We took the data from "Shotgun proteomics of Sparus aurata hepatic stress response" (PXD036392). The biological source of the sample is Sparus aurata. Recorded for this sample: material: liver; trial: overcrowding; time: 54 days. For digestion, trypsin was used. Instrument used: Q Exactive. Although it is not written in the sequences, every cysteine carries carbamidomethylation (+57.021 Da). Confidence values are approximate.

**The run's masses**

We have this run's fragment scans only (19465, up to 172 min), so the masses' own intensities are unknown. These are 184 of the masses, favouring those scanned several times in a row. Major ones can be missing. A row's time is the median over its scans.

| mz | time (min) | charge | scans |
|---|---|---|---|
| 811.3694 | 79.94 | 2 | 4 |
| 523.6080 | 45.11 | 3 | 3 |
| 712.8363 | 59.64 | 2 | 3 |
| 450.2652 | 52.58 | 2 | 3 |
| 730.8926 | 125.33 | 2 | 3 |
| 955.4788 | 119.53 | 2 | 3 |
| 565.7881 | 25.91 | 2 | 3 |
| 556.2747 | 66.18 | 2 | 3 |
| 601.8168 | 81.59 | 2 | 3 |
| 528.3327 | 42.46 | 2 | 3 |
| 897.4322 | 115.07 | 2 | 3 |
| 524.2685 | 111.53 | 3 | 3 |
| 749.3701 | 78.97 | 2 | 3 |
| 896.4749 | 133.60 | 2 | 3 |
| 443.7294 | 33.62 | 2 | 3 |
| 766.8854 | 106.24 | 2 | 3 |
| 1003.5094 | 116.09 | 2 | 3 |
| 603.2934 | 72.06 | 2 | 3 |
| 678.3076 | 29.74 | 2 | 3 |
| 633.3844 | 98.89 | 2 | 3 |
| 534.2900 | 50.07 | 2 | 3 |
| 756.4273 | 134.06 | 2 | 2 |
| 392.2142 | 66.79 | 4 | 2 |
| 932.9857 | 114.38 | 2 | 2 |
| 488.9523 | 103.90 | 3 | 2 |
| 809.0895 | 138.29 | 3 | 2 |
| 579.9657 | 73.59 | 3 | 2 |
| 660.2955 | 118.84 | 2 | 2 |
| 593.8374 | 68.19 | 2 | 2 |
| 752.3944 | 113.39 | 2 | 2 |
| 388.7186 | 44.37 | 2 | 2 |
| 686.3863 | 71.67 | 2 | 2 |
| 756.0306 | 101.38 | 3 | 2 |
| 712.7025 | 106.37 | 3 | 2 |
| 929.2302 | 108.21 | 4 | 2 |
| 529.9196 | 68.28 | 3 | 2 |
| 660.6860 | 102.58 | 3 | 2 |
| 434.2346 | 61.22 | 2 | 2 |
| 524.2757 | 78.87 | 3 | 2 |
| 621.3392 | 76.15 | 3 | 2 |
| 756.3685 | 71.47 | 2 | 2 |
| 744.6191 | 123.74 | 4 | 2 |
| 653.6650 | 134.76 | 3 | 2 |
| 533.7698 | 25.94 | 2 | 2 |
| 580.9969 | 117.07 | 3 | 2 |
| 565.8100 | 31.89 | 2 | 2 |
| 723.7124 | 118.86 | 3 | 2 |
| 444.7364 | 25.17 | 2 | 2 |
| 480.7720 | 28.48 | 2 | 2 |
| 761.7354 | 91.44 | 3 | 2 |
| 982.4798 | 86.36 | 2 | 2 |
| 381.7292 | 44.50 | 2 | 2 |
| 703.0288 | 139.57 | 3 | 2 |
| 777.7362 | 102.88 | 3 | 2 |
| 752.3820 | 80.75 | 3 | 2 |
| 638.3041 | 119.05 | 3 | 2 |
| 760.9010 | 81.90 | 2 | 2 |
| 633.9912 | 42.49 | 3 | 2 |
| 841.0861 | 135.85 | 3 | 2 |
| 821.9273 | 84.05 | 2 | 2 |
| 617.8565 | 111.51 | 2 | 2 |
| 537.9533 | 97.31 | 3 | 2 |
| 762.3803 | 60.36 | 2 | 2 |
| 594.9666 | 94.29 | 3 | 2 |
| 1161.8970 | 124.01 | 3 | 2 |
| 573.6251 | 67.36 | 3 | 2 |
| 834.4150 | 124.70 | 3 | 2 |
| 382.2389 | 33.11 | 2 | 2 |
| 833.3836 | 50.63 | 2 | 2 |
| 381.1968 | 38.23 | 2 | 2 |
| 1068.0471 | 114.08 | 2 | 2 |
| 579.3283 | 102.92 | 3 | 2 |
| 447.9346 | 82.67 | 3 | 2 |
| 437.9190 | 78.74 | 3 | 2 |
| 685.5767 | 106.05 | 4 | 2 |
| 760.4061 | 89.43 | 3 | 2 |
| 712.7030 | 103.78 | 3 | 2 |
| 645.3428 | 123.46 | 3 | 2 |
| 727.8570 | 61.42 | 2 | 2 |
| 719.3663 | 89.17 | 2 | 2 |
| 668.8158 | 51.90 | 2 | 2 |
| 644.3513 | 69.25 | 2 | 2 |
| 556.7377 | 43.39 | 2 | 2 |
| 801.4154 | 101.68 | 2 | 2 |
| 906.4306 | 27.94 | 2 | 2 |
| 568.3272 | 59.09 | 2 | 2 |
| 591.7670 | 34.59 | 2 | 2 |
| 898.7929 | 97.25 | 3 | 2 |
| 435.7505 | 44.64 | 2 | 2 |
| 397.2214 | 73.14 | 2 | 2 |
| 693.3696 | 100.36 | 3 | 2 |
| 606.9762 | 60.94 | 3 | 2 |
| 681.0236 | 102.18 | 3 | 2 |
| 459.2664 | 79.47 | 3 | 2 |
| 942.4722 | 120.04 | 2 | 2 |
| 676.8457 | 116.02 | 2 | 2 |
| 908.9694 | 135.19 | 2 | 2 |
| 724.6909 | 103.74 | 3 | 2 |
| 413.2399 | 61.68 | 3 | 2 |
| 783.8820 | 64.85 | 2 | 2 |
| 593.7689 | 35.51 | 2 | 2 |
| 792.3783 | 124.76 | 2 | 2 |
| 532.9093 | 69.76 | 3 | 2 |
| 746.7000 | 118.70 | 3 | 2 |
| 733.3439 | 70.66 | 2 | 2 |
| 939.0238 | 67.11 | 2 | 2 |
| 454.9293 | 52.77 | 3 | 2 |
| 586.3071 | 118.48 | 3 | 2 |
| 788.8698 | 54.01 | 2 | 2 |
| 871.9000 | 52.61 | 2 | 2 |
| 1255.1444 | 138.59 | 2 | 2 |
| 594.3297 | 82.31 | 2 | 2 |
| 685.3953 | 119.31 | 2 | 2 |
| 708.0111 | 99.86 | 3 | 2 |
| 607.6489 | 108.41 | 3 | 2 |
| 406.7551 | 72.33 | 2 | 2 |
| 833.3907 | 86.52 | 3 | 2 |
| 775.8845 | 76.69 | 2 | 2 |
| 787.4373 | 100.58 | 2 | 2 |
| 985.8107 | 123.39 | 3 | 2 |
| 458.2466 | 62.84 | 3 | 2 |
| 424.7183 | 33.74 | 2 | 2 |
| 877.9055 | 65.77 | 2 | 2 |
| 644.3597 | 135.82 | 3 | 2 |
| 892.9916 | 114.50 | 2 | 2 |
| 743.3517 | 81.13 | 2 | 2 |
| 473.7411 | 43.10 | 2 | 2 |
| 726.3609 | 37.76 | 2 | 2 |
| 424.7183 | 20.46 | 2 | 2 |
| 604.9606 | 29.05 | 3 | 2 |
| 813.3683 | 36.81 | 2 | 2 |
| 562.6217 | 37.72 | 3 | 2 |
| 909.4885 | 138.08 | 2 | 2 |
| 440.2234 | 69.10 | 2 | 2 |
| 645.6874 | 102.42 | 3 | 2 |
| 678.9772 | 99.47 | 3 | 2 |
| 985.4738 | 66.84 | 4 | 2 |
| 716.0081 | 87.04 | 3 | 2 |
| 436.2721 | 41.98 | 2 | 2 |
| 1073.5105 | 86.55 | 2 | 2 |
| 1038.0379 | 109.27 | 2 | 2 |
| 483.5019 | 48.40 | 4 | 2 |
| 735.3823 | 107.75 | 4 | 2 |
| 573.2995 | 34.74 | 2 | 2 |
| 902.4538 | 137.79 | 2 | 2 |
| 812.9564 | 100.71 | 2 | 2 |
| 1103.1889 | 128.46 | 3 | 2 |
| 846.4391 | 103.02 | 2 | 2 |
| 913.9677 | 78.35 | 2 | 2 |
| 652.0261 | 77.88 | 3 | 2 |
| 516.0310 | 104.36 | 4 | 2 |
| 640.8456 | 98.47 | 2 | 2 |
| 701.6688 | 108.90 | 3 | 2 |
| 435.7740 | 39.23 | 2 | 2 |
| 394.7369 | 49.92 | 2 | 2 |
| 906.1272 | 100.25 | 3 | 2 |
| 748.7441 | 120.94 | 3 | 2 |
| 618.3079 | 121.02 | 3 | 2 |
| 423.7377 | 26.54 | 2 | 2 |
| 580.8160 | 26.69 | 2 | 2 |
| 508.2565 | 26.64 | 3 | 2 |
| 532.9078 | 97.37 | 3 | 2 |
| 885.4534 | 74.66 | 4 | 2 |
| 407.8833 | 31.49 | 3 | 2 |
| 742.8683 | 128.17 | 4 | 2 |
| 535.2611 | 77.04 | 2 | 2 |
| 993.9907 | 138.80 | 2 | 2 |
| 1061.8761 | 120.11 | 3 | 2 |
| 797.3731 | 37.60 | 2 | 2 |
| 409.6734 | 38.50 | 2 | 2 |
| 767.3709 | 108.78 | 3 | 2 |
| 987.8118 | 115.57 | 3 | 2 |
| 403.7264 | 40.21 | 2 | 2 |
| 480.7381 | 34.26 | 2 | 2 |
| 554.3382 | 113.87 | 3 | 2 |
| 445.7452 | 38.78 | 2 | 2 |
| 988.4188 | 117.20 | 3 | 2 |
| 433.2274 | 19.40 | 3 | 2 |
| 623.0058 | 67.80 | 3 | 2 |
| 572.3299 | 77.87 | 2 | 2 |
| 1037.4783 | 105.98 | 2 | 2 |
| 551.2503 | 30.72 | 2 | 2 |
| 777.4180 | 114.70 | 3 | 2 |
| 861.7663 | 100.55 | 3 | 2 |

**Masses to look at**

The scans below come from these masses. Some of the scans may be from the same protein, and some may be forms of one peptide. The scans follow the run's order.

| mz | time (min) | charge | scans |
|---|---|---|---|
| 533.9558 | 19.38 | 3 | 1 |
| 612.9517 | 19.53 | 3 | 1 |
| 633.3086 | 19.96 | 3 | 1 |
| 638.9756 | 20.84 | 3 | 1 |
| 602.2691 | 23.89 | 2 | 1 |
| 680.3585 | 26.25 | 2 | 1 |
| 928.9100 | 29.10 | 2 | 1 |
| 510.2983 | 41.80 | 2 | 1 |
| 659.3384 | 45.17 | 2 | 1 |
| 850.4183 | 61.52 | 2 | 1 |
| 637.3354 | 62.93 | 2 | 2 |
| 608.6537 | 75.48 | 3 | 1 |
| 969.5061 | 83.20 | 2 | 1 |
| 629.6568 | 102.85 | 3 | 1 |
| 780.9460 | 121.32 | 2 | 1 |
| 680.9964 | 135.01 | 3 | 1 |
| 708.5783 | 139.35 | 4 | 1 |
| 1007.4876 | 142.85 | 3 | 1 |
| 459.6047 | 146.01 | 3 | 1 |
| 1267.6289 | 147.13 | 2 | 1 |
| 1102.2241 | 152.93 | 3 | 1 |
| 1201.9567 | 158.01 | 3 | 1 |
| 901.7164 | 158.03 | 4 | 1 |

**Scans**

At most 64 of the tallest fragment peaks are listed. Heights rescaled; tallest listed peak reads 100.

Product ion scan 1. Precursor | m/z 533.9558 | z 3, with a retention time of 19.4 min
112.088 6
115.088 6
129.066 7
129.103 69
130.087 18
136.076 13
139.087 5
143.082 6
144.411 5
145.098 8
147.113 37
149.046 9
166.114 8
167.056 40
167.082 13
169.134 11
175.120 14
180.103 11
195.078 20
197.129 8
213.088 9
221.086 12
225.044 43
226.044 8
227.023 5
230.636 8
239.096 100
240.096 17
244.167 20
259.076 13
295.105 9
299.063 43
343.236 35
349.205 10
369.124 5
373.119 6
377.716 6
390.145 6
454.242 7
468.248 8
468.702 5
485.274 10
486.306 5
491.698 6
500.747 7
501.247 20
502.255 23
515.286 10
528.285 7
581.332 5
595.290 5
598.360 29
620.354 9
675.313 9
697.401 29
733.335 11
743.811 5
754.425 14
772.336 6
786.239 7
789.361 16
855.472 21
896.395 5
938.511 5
Fragment ions: y1-H2O at 129.10, y1-NH3 at 130.09, y1 at 147.11, y2 at 244.17, a3 at 343.24, y6(2+) at 349.21, y7(2+) at 377.72, int(PNNK) at 454.24, b4-NH3 at 468.25, b4 at 485.27, y4 at 486.31, precursor-NH3(3+) at 528.29, b5-NH3 at 581.33, b5 at 598.36, y6 at 697.40, y7 at 754.43, y8 at 855.47, y9-CH4SO at 938.51
Likeliest peptide: KIENIM(+15.99)TGPNNKPK (confident)

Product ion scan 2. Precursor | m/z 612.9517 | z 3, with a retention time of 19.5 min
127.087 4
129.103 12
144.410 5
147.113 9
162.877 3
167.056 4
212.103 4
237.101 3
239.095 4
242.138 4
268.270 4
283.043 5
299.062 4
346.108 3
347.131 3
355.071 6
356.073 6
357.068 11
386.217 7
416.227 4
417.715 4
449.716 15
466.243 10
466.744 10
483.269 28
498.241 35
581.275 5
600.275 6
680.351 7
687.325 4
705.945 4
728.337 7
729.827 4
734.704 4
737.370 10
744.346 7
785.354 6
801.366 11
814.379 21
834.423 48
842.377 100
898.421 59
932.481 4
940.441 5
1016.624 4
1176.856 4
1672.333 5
Fragment ions: int(GGP) at 212.10, y5(2+) at 242.14, y4 at 386.22, y10-CH4SO(2+) at 417.72, y10(2+) at 449.72, y5-NH3 at 466.24, y5 at 483.27, y11(2+) at 498.24, b6 at 600.28, y8-CH4SO at 680.35, y7 at 687.33, b7 at 728.34, y9-CH4SO at 737.37, y8 at 744.35, b8 at 785.35, y9 at 801.37, a9 at 814.38, y10-CH4SO at 834.42, b9 at 842.38, y10 at 898.42
Likeliest peptide: AREEGGQGGPPGGGM(+15.99)PPGGR (confident)

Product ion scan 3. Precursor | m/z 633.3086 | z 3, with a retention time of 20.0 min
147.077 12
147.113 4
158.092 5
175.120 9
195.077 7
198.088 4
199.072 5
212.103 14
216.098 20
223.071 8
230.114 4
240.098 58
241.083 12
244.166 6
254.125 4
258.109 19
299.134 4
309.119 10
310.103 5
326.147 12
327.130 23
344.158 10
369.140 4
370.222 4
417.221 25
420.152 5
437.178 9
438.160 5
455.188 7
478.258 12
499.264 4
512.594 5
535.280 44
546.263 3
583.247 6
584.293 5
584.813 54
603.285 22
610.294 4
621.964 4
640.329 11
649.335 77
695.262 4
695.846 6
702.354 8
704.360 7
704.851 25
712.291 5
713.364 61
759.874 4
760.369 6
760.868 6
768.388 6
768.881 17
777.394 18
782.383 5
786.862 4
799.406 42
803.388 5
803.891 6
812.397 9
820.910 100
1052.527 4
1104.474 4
Fragment ions: y1-NH3 at 158.09, y1 at 175.12, int(QS-H2O) at 198.09, int(QS) at 216.10, a2 at 230.11, b2-H2O at 240.10, b2-NH3 at 241.08, b2 at 258.11, int(QSQ-H2O) at 326.15, b3-H2O at 327.13, int(QSQ) at 344.16, int(VNR) at 370.22, y5 at 417.22, b4-H2O at 455.19, y10(2+) at 478.26, int(EVNR) at 499.26, y11(2+) at 535.28, y6 at 546.26, b5-H2O at 583.25, y12(2+) at 584.81, y7 at 603.29, y13-H2O(2+) at 640.33, y13(2+) at 649.34, y8 at 702.35, y14-H2O(2+) at 704.36, y14-NH3(2+) at 704.85, b6-H2O at 712.29, y14(2+) at 713.36, y15-H2O(2+) at 768.39, y15-NH3(2+) at 768.88, y15(2+) at 777.39, y9-NH3 at 782.38, y9 at 799.41, y16-NH3(2+) at 812.40, y16(2+) at 820.91, y11-NH3 at 1052.53
Likeliest peptide: EQSQQEVNRPVGEGGAGR (confident)

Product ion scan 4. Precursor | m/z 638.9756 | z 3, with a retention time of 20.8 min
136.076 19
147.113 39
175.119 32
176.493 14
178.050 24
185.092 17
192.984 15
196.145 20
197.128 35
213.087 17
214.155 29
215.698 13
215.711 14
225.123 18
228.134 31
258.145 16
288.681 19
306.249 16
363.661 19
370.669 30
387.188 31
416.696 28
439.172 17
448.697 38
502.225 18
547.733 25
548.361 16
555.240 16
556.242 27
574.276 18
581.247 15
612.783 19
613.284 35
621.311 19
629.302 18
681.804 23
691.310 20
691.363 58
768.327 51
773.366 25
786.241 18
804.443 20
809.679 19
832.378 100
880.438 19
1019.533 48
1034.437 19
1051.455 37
Fragment ions: y1 at 147.11, b2-H2O at 213.09, y2-H2O at 258.15, y3-NH3 at 387.19, b7(2+) at 448.70, b4 at 502.23, b9-NH3(2+) at 547.73, b9(2+) at 556.24, b10(2+) at 612.78, y6 at 691.36, b6 at 768.33, y7 at 804.44, y9 at 1019.53
Likeliest peptide: ETRDEHQSQISSLQEK (fairly confident)

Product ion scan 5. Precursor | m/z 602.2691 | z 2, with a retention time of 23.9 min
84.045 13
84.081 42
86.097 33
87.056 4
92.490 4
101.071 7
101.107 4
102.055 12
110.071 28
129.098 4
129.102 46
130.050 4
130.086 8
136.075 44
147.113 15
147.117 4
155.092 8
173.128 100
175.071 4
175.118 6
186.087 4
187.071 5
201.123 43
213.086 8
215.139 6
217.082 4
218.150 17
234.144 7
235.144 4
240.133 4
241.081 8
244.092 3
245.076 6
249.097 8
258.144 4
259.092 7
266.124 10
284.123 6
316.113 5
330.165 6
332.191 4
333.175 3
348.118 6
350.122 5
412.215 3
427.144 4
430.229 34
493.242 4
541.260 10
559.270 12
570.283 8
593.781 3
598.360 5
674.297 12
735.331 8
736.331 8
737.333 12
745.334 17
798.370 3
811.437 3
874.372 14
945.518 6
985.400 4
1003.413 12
Fragment ions: E-H2O immonium at 84.05, K-NH3 immonium at 84.08, L/I immonium at 86.10, K immonium at 101.11, E immonium at 102.06, y1-H2O at 129.10, y1-NH3 at 130.09, y1 at 147.11, a2 at 173.13, int(AD) at 187.07, b2 at 201.12, int(PD) at 213.09, int(DE-CO) at 217.08, y2 at 218.15, int(EE-H2O) at 241.08, int(DE) at 245.08, int(EE) at 259.09, int(PDA) at 284.12, int(EAD) at 316.11, b3 at 330.17, y3 at 333.18, y4-H2O at 412.22, y4 at 430.23, y5-H2O at 541.26, y5 at 559.27, y6 at 674.30, y7 at 745.33, y8 at 874.37, y9-H2O at 985.40, y9 at 1003.41
Likeliest peptide: SLEEADEPDAK (fairly confident)

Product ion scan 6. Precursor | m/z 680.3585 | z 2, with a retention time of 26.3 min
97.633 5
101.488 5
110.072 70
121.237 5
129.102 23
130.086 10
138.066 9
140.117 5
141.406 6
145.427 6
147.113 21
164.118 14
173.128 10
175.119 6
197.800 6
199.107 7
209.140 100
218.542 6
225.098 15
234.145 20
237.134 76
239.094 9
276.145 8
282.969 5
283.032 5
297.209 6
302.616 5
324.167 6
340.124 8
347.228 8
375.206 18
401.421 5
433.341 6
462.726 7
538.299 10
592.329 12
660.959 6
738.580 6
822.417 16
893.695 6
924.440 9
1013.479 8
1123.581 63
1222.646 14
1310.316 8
Fragment ions: H immonium at 110.07, y1-H2O at 129.10, y1-NH3 at 130.09, y1 at 147.11, a2 at 209.14, y2 at 234.15, b2 at 237.13, b3 at 324.17, y3 at 347.23, b9-H2O(2+) at 462.73, b5 at 538.30, y6 at 592.33, y8 at 822.42, b9-H2O at 924.44, y11 at 1123.58, y12 at 1222.65
Likeliest peptide: HVSTLTESSALSK (confident)

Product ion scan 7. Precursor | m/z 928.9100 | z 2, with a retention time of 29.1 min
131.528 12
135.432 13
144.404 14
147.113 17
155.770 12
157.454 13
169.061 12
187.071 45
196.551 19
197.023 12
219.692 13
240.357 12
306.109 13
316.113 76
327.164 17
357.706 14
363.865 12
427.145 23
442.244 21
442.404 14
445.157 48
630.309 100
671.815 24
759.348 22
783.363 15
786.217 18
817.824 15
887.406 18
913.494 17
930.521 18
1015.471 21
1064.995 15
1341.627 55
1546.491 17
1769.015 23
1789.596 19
Fragment ions: y1 at 147.11, b2-H2O at 169.06, b2 at 187.07, b3 at 316.11, int(PTQ) at 327.16, b4-H2O at 427.15, b4 at 445.16, y5 at 630.31, y6 at 759.35, y7 at 887.41, y8 at 1015.47, y11 at 1341.63
Likeliest peptide: (+42.01)-SGEEAPTQQQEPEQEK (confident)

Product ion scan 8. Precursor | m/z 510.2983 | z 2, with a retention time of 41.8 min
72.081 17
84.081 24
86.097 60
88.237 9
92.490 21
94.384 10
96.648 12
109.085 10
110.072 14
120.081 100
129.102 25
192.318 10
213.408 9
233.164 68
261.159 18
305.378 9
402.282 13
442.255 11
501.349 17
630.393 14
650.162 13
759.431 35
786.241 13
Fragment ions: V immonium at 72.08, K-NH3 immonium at 84.08, L/I immonium at 86.10, F immonium at 120.08, a2 at 233.16, b2 at 261.16, y3 at 402.28, y4 at 501.35, y5 at 630.39, y6 at 759.43
Likeliest peptide: FLEEVVKR (confident)

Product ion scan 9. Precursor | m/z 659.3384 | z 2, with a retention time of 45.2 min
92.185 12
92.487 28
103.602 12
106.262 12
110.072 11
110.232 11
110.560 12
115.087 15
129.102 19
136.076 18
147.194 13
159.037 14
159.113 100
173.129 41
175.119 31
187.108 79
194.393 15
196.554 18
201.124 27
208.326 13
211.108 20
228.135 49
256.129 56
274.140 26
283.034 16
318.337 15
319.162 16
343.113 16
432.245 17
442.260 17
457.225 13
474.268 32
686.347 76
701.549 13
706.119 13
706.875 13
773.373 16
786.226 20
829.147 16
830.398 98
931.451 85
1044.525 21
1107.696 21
Fragment ions: a2 at 159.11, int(SL-CO) at 173.13, y1 at 175.12, b2 at 187.11, int(SL) at 201.12, b3-H2O at 256.13, b3 at 274.14, y9-H2O(2+) at 457.23, y4 at 474.27, y6 at 686.35, y7 at 773.37, y8 at 830.40, y9 at 931.45, y10 at 1044.53
Likeliest peptide: SVSLTGSPDAVER (confident)

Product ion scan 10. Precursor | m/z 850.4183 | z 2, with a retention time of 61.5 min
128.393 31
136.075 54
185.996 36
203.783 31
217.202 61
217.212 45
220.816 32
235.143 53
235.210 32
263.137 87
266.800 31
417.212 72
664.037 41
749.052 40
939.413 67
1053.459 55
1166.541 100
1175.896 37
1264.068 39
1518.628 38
Fragment ions: Y immonium at 136.08, a2 at 235.14, b2 at 263.14, b4-H2O at 417.21, y9 at 939.41, y10 at 1053.46, y11 at 1166.54
Likeliest peptide: VYATVLNAGNNTDGYK (fairly confident)

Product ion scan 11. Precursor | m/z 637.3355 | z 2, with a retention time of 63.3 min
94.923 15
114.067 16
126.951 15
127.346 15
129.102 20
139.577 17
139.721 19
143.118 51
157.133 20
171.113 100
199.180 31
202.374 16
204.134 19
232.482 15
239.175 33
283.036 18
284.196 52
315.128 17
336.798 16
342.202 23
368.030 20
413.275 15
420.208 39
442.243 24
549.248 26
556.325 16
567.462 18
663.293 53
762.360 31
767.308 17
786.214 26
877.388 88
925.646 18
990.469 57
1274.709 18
Fragment ions: y1-H2O at 129.10, a2 at 143.12, b2 at 171.11, y2 at 204.13, b3 at 284.20, int(LLD) at 342.20, y4 at 420.21, y5 at 549.25, y6 at 663.29, y7 at 762.36, y8 at 877.39, y9 at 990.47
Likeliest peptide: VALLDVNESEGK (confident)

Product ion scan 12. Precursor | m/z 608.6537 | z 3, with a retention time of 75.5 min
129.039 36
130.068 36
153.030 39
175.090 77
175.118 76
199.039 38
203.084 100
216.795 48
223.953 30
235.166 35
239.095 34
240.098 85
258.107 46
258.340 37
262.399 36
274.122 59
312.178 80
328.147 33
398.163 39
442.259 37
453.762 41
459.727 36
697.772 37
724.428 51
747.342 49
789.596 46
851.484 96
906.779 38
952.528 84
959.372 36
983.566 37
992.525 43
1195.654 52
Fragment ions: a2 at 175.09, y1 at 175.12, b2 at 203.08, b3 at 274.12, y2 at 312.18, y7 at 851.48, y8 at 952.53
Likeliest peptide: MAAVEQELTQAQLVHR (fairly confident)

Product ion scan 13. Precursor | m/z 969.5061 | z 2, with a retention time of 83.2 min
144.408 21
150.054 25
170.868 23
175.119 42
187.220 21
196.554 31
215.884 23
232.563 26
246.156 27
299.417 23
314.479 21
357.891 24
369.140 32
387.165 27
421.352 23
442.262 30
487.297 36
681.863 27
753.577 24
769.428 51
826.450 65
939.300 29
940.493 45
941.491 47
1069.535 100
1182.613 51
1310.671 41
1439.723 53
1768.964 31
Fragment ions: y1 at 175.12, y2 at 246.16, y4 at 487.30, y7 at 769.43, y8 at 826.45, y9 at 940.49, y9 isotope at 941.49, y10 at 1069.54, y11 at 1182.61, y12 at 1310.67, y13 at 1439.72
Likeliest peptide: IGSLQEQLENGPNAQLAR (confident)

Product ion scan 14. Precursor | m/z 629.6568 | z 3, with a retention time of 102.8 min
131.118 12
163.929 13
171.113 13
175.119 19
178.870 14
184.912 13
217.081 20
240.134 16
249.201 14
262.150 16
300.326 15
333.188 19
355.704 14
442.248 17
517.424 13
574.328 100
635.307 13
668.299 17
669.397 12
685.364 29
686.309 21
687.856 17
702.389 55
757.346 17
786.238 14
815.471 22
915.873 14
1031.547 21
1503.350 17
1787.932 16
Fragment ions: int(AV) at 171.11, y1 at 175.12, int(SE) at 217.08, y2 at 262.15, y3 at 333.19, y6 at 574.33, b7-H2O at 668.30, y7-NH3 at 685.36, b7 at 686.31, y7 at 702.39, b8 at 757.35, y8 at 815.47, y10 at 1031.55
Likeliest peptide: ASQQEAAAVSELQGALASR (confident)

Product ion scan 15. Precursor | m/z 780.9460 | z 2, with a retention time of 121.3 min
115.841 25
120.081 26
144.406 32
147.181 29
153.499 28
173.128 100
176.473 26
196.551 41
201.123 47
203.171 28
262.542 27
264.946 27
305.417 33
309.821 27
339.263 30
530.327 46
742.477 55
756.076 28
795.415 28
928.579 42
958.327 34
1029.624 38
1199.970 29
Fragment ions: a2 at 173.13, b2 at 201.12, y5 at 530.33, y7 at 742.48, y9 at 928.58, y10 at 1029.62
Likeliest peptide: SLTTETSVIVAALQK (fairly confident)

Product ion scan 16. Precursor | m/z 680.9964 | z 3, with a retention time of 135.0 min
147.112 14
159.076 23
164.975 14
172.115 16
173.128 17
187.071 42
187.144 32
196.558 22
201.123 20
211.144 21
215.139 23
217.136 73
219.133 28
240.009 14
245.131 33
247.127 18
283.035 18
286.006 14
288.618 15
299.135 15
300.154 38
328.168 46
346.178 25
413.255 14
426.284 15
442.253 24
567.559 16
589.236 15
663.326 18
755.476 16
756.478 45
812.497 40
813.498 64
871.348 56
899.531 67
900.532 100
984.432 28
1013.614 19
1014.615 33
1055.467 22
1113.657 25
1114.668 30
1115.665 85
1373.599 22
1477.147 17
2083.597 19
Fragment ions: y1 at 147.11, a2 at 159.08, b2 at 187.07, b3 at 300.15, y7 at 871.35, y8 at 984.43, y9 at 1055.47
Likeliest peptide: GELLSAVTNTALSDDEMFK (fairly confident)
Likely interfering peptide: MLTLSGPLSIIGR, 2+, precursor 679.40. Ions: b2 at 245.13, b3 at 346.18, y7 at 755.48, y8 at 812.50, y9 at 899.53, y11 at 1113.66

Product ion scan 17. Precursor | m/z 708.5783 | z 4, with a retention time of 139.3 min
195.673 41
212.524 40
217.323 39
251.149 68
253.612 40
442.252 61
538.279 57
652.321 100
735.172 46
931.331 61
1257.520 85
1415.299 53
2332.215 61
Fragment ions: b2 at 251.15, b5 at 538.28, b6 at 652.32, y10 at 1257.52
Likeliest peptide: HIMGVNVSEYMSLLMEEDEDAYKK (tentative)

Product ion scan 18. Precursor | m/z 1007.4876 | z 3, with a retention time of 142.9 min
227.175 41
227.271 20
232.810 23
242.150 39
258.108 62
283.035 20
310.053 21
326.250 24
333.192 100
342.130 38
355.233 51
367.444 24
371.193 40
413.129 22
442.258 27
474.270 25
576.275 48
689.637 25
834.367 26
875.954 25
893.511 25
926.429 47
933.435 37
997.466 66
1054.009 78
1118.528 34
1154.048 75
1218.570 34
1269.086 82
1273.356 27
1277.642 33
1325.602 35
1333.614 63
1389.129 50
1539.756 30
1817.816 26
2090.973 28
Fragment ions: b2 at 227.18, int(LQ) at 242.15, int(QE) at 258.11, y2 at 333.19, b3 at 355.23, int(LQE) at 371.19, y4 at 576.28, y6 at 834.37, y14(2+) at 933.44, y15(2+) at 997.47, y16(2+) at 1054.01, y17(2+) at 1118.53, y18(2+) at 1154.05, y19(2+) at 1218.57, y20(2+) at 1269.09, y21(2+) at 1333.61, y22-NH3(2+) at 1389.13
Likeliest peptide: LLQETEAELQTLQQRFEEEENEWK (confident)

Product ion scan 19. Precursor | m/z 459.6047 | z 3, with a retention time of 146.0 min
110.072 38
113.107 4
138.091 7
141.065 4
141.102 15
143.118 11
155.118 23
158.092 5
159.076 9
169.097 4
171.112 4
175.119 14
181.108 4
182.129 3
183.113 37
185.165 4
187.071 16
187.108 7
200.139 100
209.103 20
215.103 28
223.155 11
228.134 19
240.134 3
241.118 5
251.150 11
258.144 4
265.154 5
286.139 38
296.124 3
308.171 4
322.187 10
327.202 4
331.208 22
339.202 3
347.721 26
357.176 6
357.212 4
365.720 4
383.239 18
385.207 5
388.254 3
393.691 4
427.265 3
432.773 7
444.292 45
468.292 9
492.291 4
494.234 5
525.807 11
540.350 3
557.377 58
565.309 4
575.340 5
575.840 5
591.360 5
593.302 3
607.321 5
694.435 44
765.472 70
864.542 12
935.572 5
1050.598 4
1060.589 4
Fragment ions: H immonium at 110.07, int(AV-CO) at 143.12, y1-NH3 at 158.09, int(DA-CO) at 159.08, int(AV) at 171.11, y1 at 175.12, int(AH-CO) at 181.11, int(DA) at 187.07, int(VD-CO) at 187.11, a2 at 200.14, int(AH) at 209.10, int(VD) at 215.10, int(HI-CO) at 223.16, b2 at 228.13, int(HI) at 251.15, int(VDA) at 286.14, int(VAH) at 308.17, int(AHI) at 322.19, b3 at 327.20, y3 at 331.21, y6(2+) at 347.72, int(DAVA) at 357.18, y7(2+) at 383.24, int(VDAV) at 385.21, y4-NH3 at 427.27, y8(2+) at 432.77, y4 at 444.29, y9(2+) at 468.29, y10(2+) at 525.81, y5-NH3 at 540.35, y5 at 557.38, y11(2+) at 575.34, y11(2+) isotope at 575.84, y6 at 694.44, y7 at 765.47, y8 at 864.54, y9 at 935.57, y10 at 1050.60
Likeliest peptide: NLVDAVAHILGVR (confident)

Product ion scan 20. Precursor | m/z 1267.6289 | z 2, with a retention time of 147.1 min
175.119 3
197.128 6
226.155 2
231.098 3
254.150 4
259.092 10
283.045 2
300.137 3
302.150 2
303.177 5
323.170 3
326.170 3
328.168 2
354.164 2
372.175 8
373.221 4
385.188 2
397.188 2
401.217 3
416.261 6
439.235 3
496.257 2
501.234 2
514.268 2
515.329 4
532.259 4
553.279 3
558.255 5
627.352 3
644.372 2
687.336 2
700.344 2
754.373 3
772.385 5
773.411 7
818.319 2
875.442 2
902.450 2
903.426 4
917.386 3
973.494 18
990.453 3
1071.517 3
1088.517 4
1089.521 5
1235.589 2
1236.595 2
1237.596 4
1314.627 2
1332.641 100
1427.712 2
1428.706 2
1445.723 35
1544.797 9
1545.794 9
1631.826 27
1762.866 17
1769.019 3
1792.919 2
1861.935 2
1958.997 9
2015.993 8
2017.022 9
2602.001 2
Fragment ions: y1 at 175.12, int(PV) at 197.13, a2 at 231.10, int(GPV) at 254.15, b2 at 259.09, int(FGP) at 302.15, y2 at 303.18, int(PVM) at 328.17, b3-H2O at 354.16, b3 at 372.18, int(GPVM) at 385.19, int(FGPV) at 401.22, y3 at 416.26, b4-H2O at 501.23, int(PVMSV) at 514.27, y4 at 515.33, b5-H2O at 558.26, int(PVMSVL) at 627.35, y5 at 644.37, b7-H2O at 754.37, b7 at 772.39, y6 at 773.41, y7 at 902.45, b8 at 903.43, y8 at 973.49, b9 at 990.45, b10-H2O at 1071.52, y9 at 1088.52, b10 at 1089.52, y10 at 1235.59, y10 isotope at 1236.60, y11-H2O at 1314.63, y11 at 1332.64, y12-H2O at 1427.71, y12-H2O isotope at 1428.71, y12 at 1445.72, y13 at 1544.80, y13 isotope at 1545.79, y14 at 1631.83, y15 at 1762.87, y16 at 1861.94, y17 at 1959.00, y18 at 2015.99
Likeliest peptide: EEIFGPVMSVLPFDAEEEVIQR (confident)

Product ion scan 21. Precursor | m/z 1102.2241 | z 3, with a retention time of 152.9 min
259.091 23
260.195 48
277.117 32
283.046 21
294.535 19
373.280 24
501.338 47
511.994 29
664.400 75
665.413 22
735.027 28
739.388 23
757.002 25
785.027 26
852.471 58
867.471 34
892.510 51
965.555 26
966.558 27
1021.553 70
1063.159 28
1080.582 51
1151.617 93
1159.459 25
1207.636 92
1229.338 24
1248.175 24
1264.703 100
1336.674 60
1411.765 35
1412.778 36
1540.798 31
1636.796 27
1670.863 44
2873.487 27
Fragment ions: int(EE) at 259.09, y2 at 260.20, int(FE) at 277.12, y3 at 373.28, y4 at 501.34, y5 at 664.40, b7 at 739.39, b8 at 852.47, y7 at 892.51, b9 at 965.56, b9 isotope at 966.56, y8 at 1021.55, b10 at 1080.58, b11 at 1151.62, y9 at 1207.64, b12 at 1264.70, y10 at 1336.67, b13 at 1411.77, b13 isotope at 1412.78, b14 at 1540.80
Likeliest peptide: NVAFHGILLDALFEEGNQEWEEVYQLLK (confident)

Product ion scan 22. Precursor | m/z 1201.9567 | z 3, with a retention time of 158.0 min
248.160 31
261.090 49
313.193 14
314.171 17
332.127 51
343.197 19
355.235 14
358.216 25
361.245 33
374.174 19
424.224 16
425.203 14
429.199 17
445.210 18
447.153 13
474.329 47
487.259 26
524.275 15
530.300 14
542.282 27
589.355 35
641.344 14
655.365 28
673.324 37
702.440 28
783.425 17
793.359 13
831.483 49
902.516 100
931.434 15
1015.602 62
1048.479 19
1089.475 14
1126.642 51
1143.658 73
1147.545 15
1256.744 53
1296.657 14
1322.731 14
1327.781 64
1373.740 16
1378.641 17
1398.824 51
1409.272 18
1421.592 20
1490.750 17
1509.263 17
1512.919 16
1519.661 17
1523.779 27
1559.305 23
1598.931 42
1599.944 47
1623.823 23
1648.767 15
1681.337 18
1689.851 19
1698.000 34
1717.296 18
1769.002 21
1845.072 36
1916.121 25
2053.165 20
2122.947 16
Fragment ions: y2 at 248.16, int(ME) at 261.09, int(IAE) at 314.17, int(MEA) at 332.13, int(SLAA) at 343.20, int(IQI) at 355.24, b3 at 358.22, y3 at 361.25, int(LME) at 374.17, int(AEID) at 429.20, int(LMEA) at 445.21, int(MEAD) at 447.15, y4 at 474.33, b4 at 487.26, y5 at 589.36, b6 at 673.32, y6 at 702.44, y7 at 831.48, y8 at 902.52, y9 at 1015.60, y10-NH3 at 1126.64, y10 at 1143.66, y11 at 1256.74, y12 at 1327.78, y13 at 1398.82, y28(2+) at 1523.78, y29(2+) at 1559.31, y15 at 1598.93, y15 isotope at 1599.94, y30(2+) at 1623.82, y16 at 1698.00, y17 at 1845.07, y18 at 1916.12, y19 at 2053.17
Likeliest peptide: LLMEADDATFEDTVHAFVSLAAIQIAEIDLLTK (confident)

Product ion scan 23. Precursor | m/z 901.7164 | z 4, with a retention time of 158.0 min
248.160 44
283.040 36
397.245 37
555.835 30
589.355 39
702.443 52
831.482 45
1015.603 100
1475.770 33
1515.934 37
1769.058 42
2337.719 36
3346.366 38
The same neutral mass as scan 22, at another charge and at about the same time. Recurring here: scan 22's y2, y5, y6, y7 and y9.
Fragment ions: y2 at 248.16, y5 at 589.36, y6 at 702.44, y7 at 831.48, y9 at 1015.60
Likeliest peptide: LLMEADDATFEDTVHAFVSLAAIQIAEIDLLTK (tentative)

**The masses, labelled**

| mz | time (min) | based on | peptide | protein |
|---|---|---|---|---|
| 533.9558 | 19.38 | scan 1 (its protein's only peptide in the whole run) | KIENIM(+15.99)TGPNNKPK | PPIH (rests on one peptide) |
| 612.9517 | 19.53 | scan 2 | AREEGGQGGPPGGGM(+15.99)PPGGR | KHSRP |
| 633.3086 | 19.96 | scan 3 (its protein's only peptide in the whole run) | EQSQQEVNRPVGEGGAGR | emilin1a (rests on one peptide) |
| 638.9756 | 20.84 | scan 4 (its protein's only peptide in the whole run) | ETRDEHQSQISSLQEK | CLIP1 (rests on one peptide) |
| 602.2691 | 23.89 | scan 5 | SLEEADEPDAK | KHSRP |
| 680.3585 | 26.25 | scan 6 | HVSTLTESSALSK | UFL1 |
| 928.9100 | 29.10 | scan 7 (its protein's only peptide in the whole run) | (+42.01)-SGEEAPTQQQEPEQEK | VAT1 (rests on one peptide) |
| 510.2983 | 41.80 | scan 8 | FLEEVVKR | ALDH9A1 |
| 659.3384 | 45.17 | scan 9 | SVSLTGSPDAVER | KHSRP |
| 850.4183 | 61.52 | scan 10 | VYATVLNAGNNTDGYK | FASN |
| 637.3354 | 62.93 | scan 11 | VALLDVNESEGK | 15-hydroxyprostaglandin dehydrogenase [NAD(+)] (A0A671YDM0) |
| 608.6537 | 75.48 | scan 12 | MAAVEQELTQAQLVHR | Ribosome binding protein 1b (A0A671V3Q8) |
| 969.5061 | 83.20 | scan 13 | IGSLQEQLENGPNAQLAR | Ribosome binding protein 1b (A0A671V3Q8) |
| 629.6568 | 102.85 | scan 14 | ASQQEAAAVSELQGALASR | Ribosome binding protein 1b (A0A671V3Q8) |
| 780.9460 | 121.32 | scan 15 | SLTTETSVIVAALQK | SSB |
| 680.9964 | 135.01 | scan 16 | GELLSAVTNTALSDDEMFK | Ribosome binding protein 1b (A0A671V3Q8) |
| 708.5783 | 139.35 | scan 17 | HIMGVNVSEYMSLLMEEDEDAYKK (uncertain) | RPL5, if the peptide is right |
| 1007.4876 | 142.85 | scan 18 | LLQETEAELQTLQQRFEEEENEWK | Ribosome binding protein 1b (A0A671V3Q8) |
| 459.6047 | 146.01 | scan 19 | NLVDAVAHILGVR | FASN |
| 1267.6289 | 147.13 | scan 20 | EEIFGPVMSVLPFDAEEEVIQR | ALDH9A1 |
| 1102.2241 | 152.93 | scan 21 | NVAFHGILLDALFEEGNQEWEEVYQLLK | FASN |
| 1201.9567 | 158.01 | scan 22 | LLMEADDATFEDTVHAFVSLAAIQIAEIDLLTK | FASN |
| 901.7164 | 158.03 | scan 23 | LLMEADDATFEDTVHAFVSLAAIQIAEIDLLTK (uncertain) | FASN, if the peptide is right |

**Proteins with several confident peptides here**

- Scans 2, 5 and 9: 3 peptides of KH-type splicing regulatory protein (KHSRP, A0A671TKQ4). These scans cover residues 60-70, 129-141 and 340-359 of its 534 residues.
- Scans 8 and 20: 2 peptides of Aldehyde dehydrogenase 9 family, member A1a, tandem duplicate 1 (ALDH9A1, A0A671UY79). These scans cover residues 438-445 and 524-545 of its 628 residues.
- Scans 10, 19, 21 and 22: 4 peptides of Fatty acid synthase (FASN, A0A671VHI6). These scans cover residues 242-257, 515-547, 1777-1804 and 2115-2127 of its 2493 residues. Scan 23 may belong here too.
- Scans 12, 13, 14, 16 and 18: 5 peptides of Ribosome binding protein 1b (LOC115581698, A0A671V3Q8). These scans cover residues 223-241, 352-369, 431-446, 465-483 and 713-736 of its 762 residues.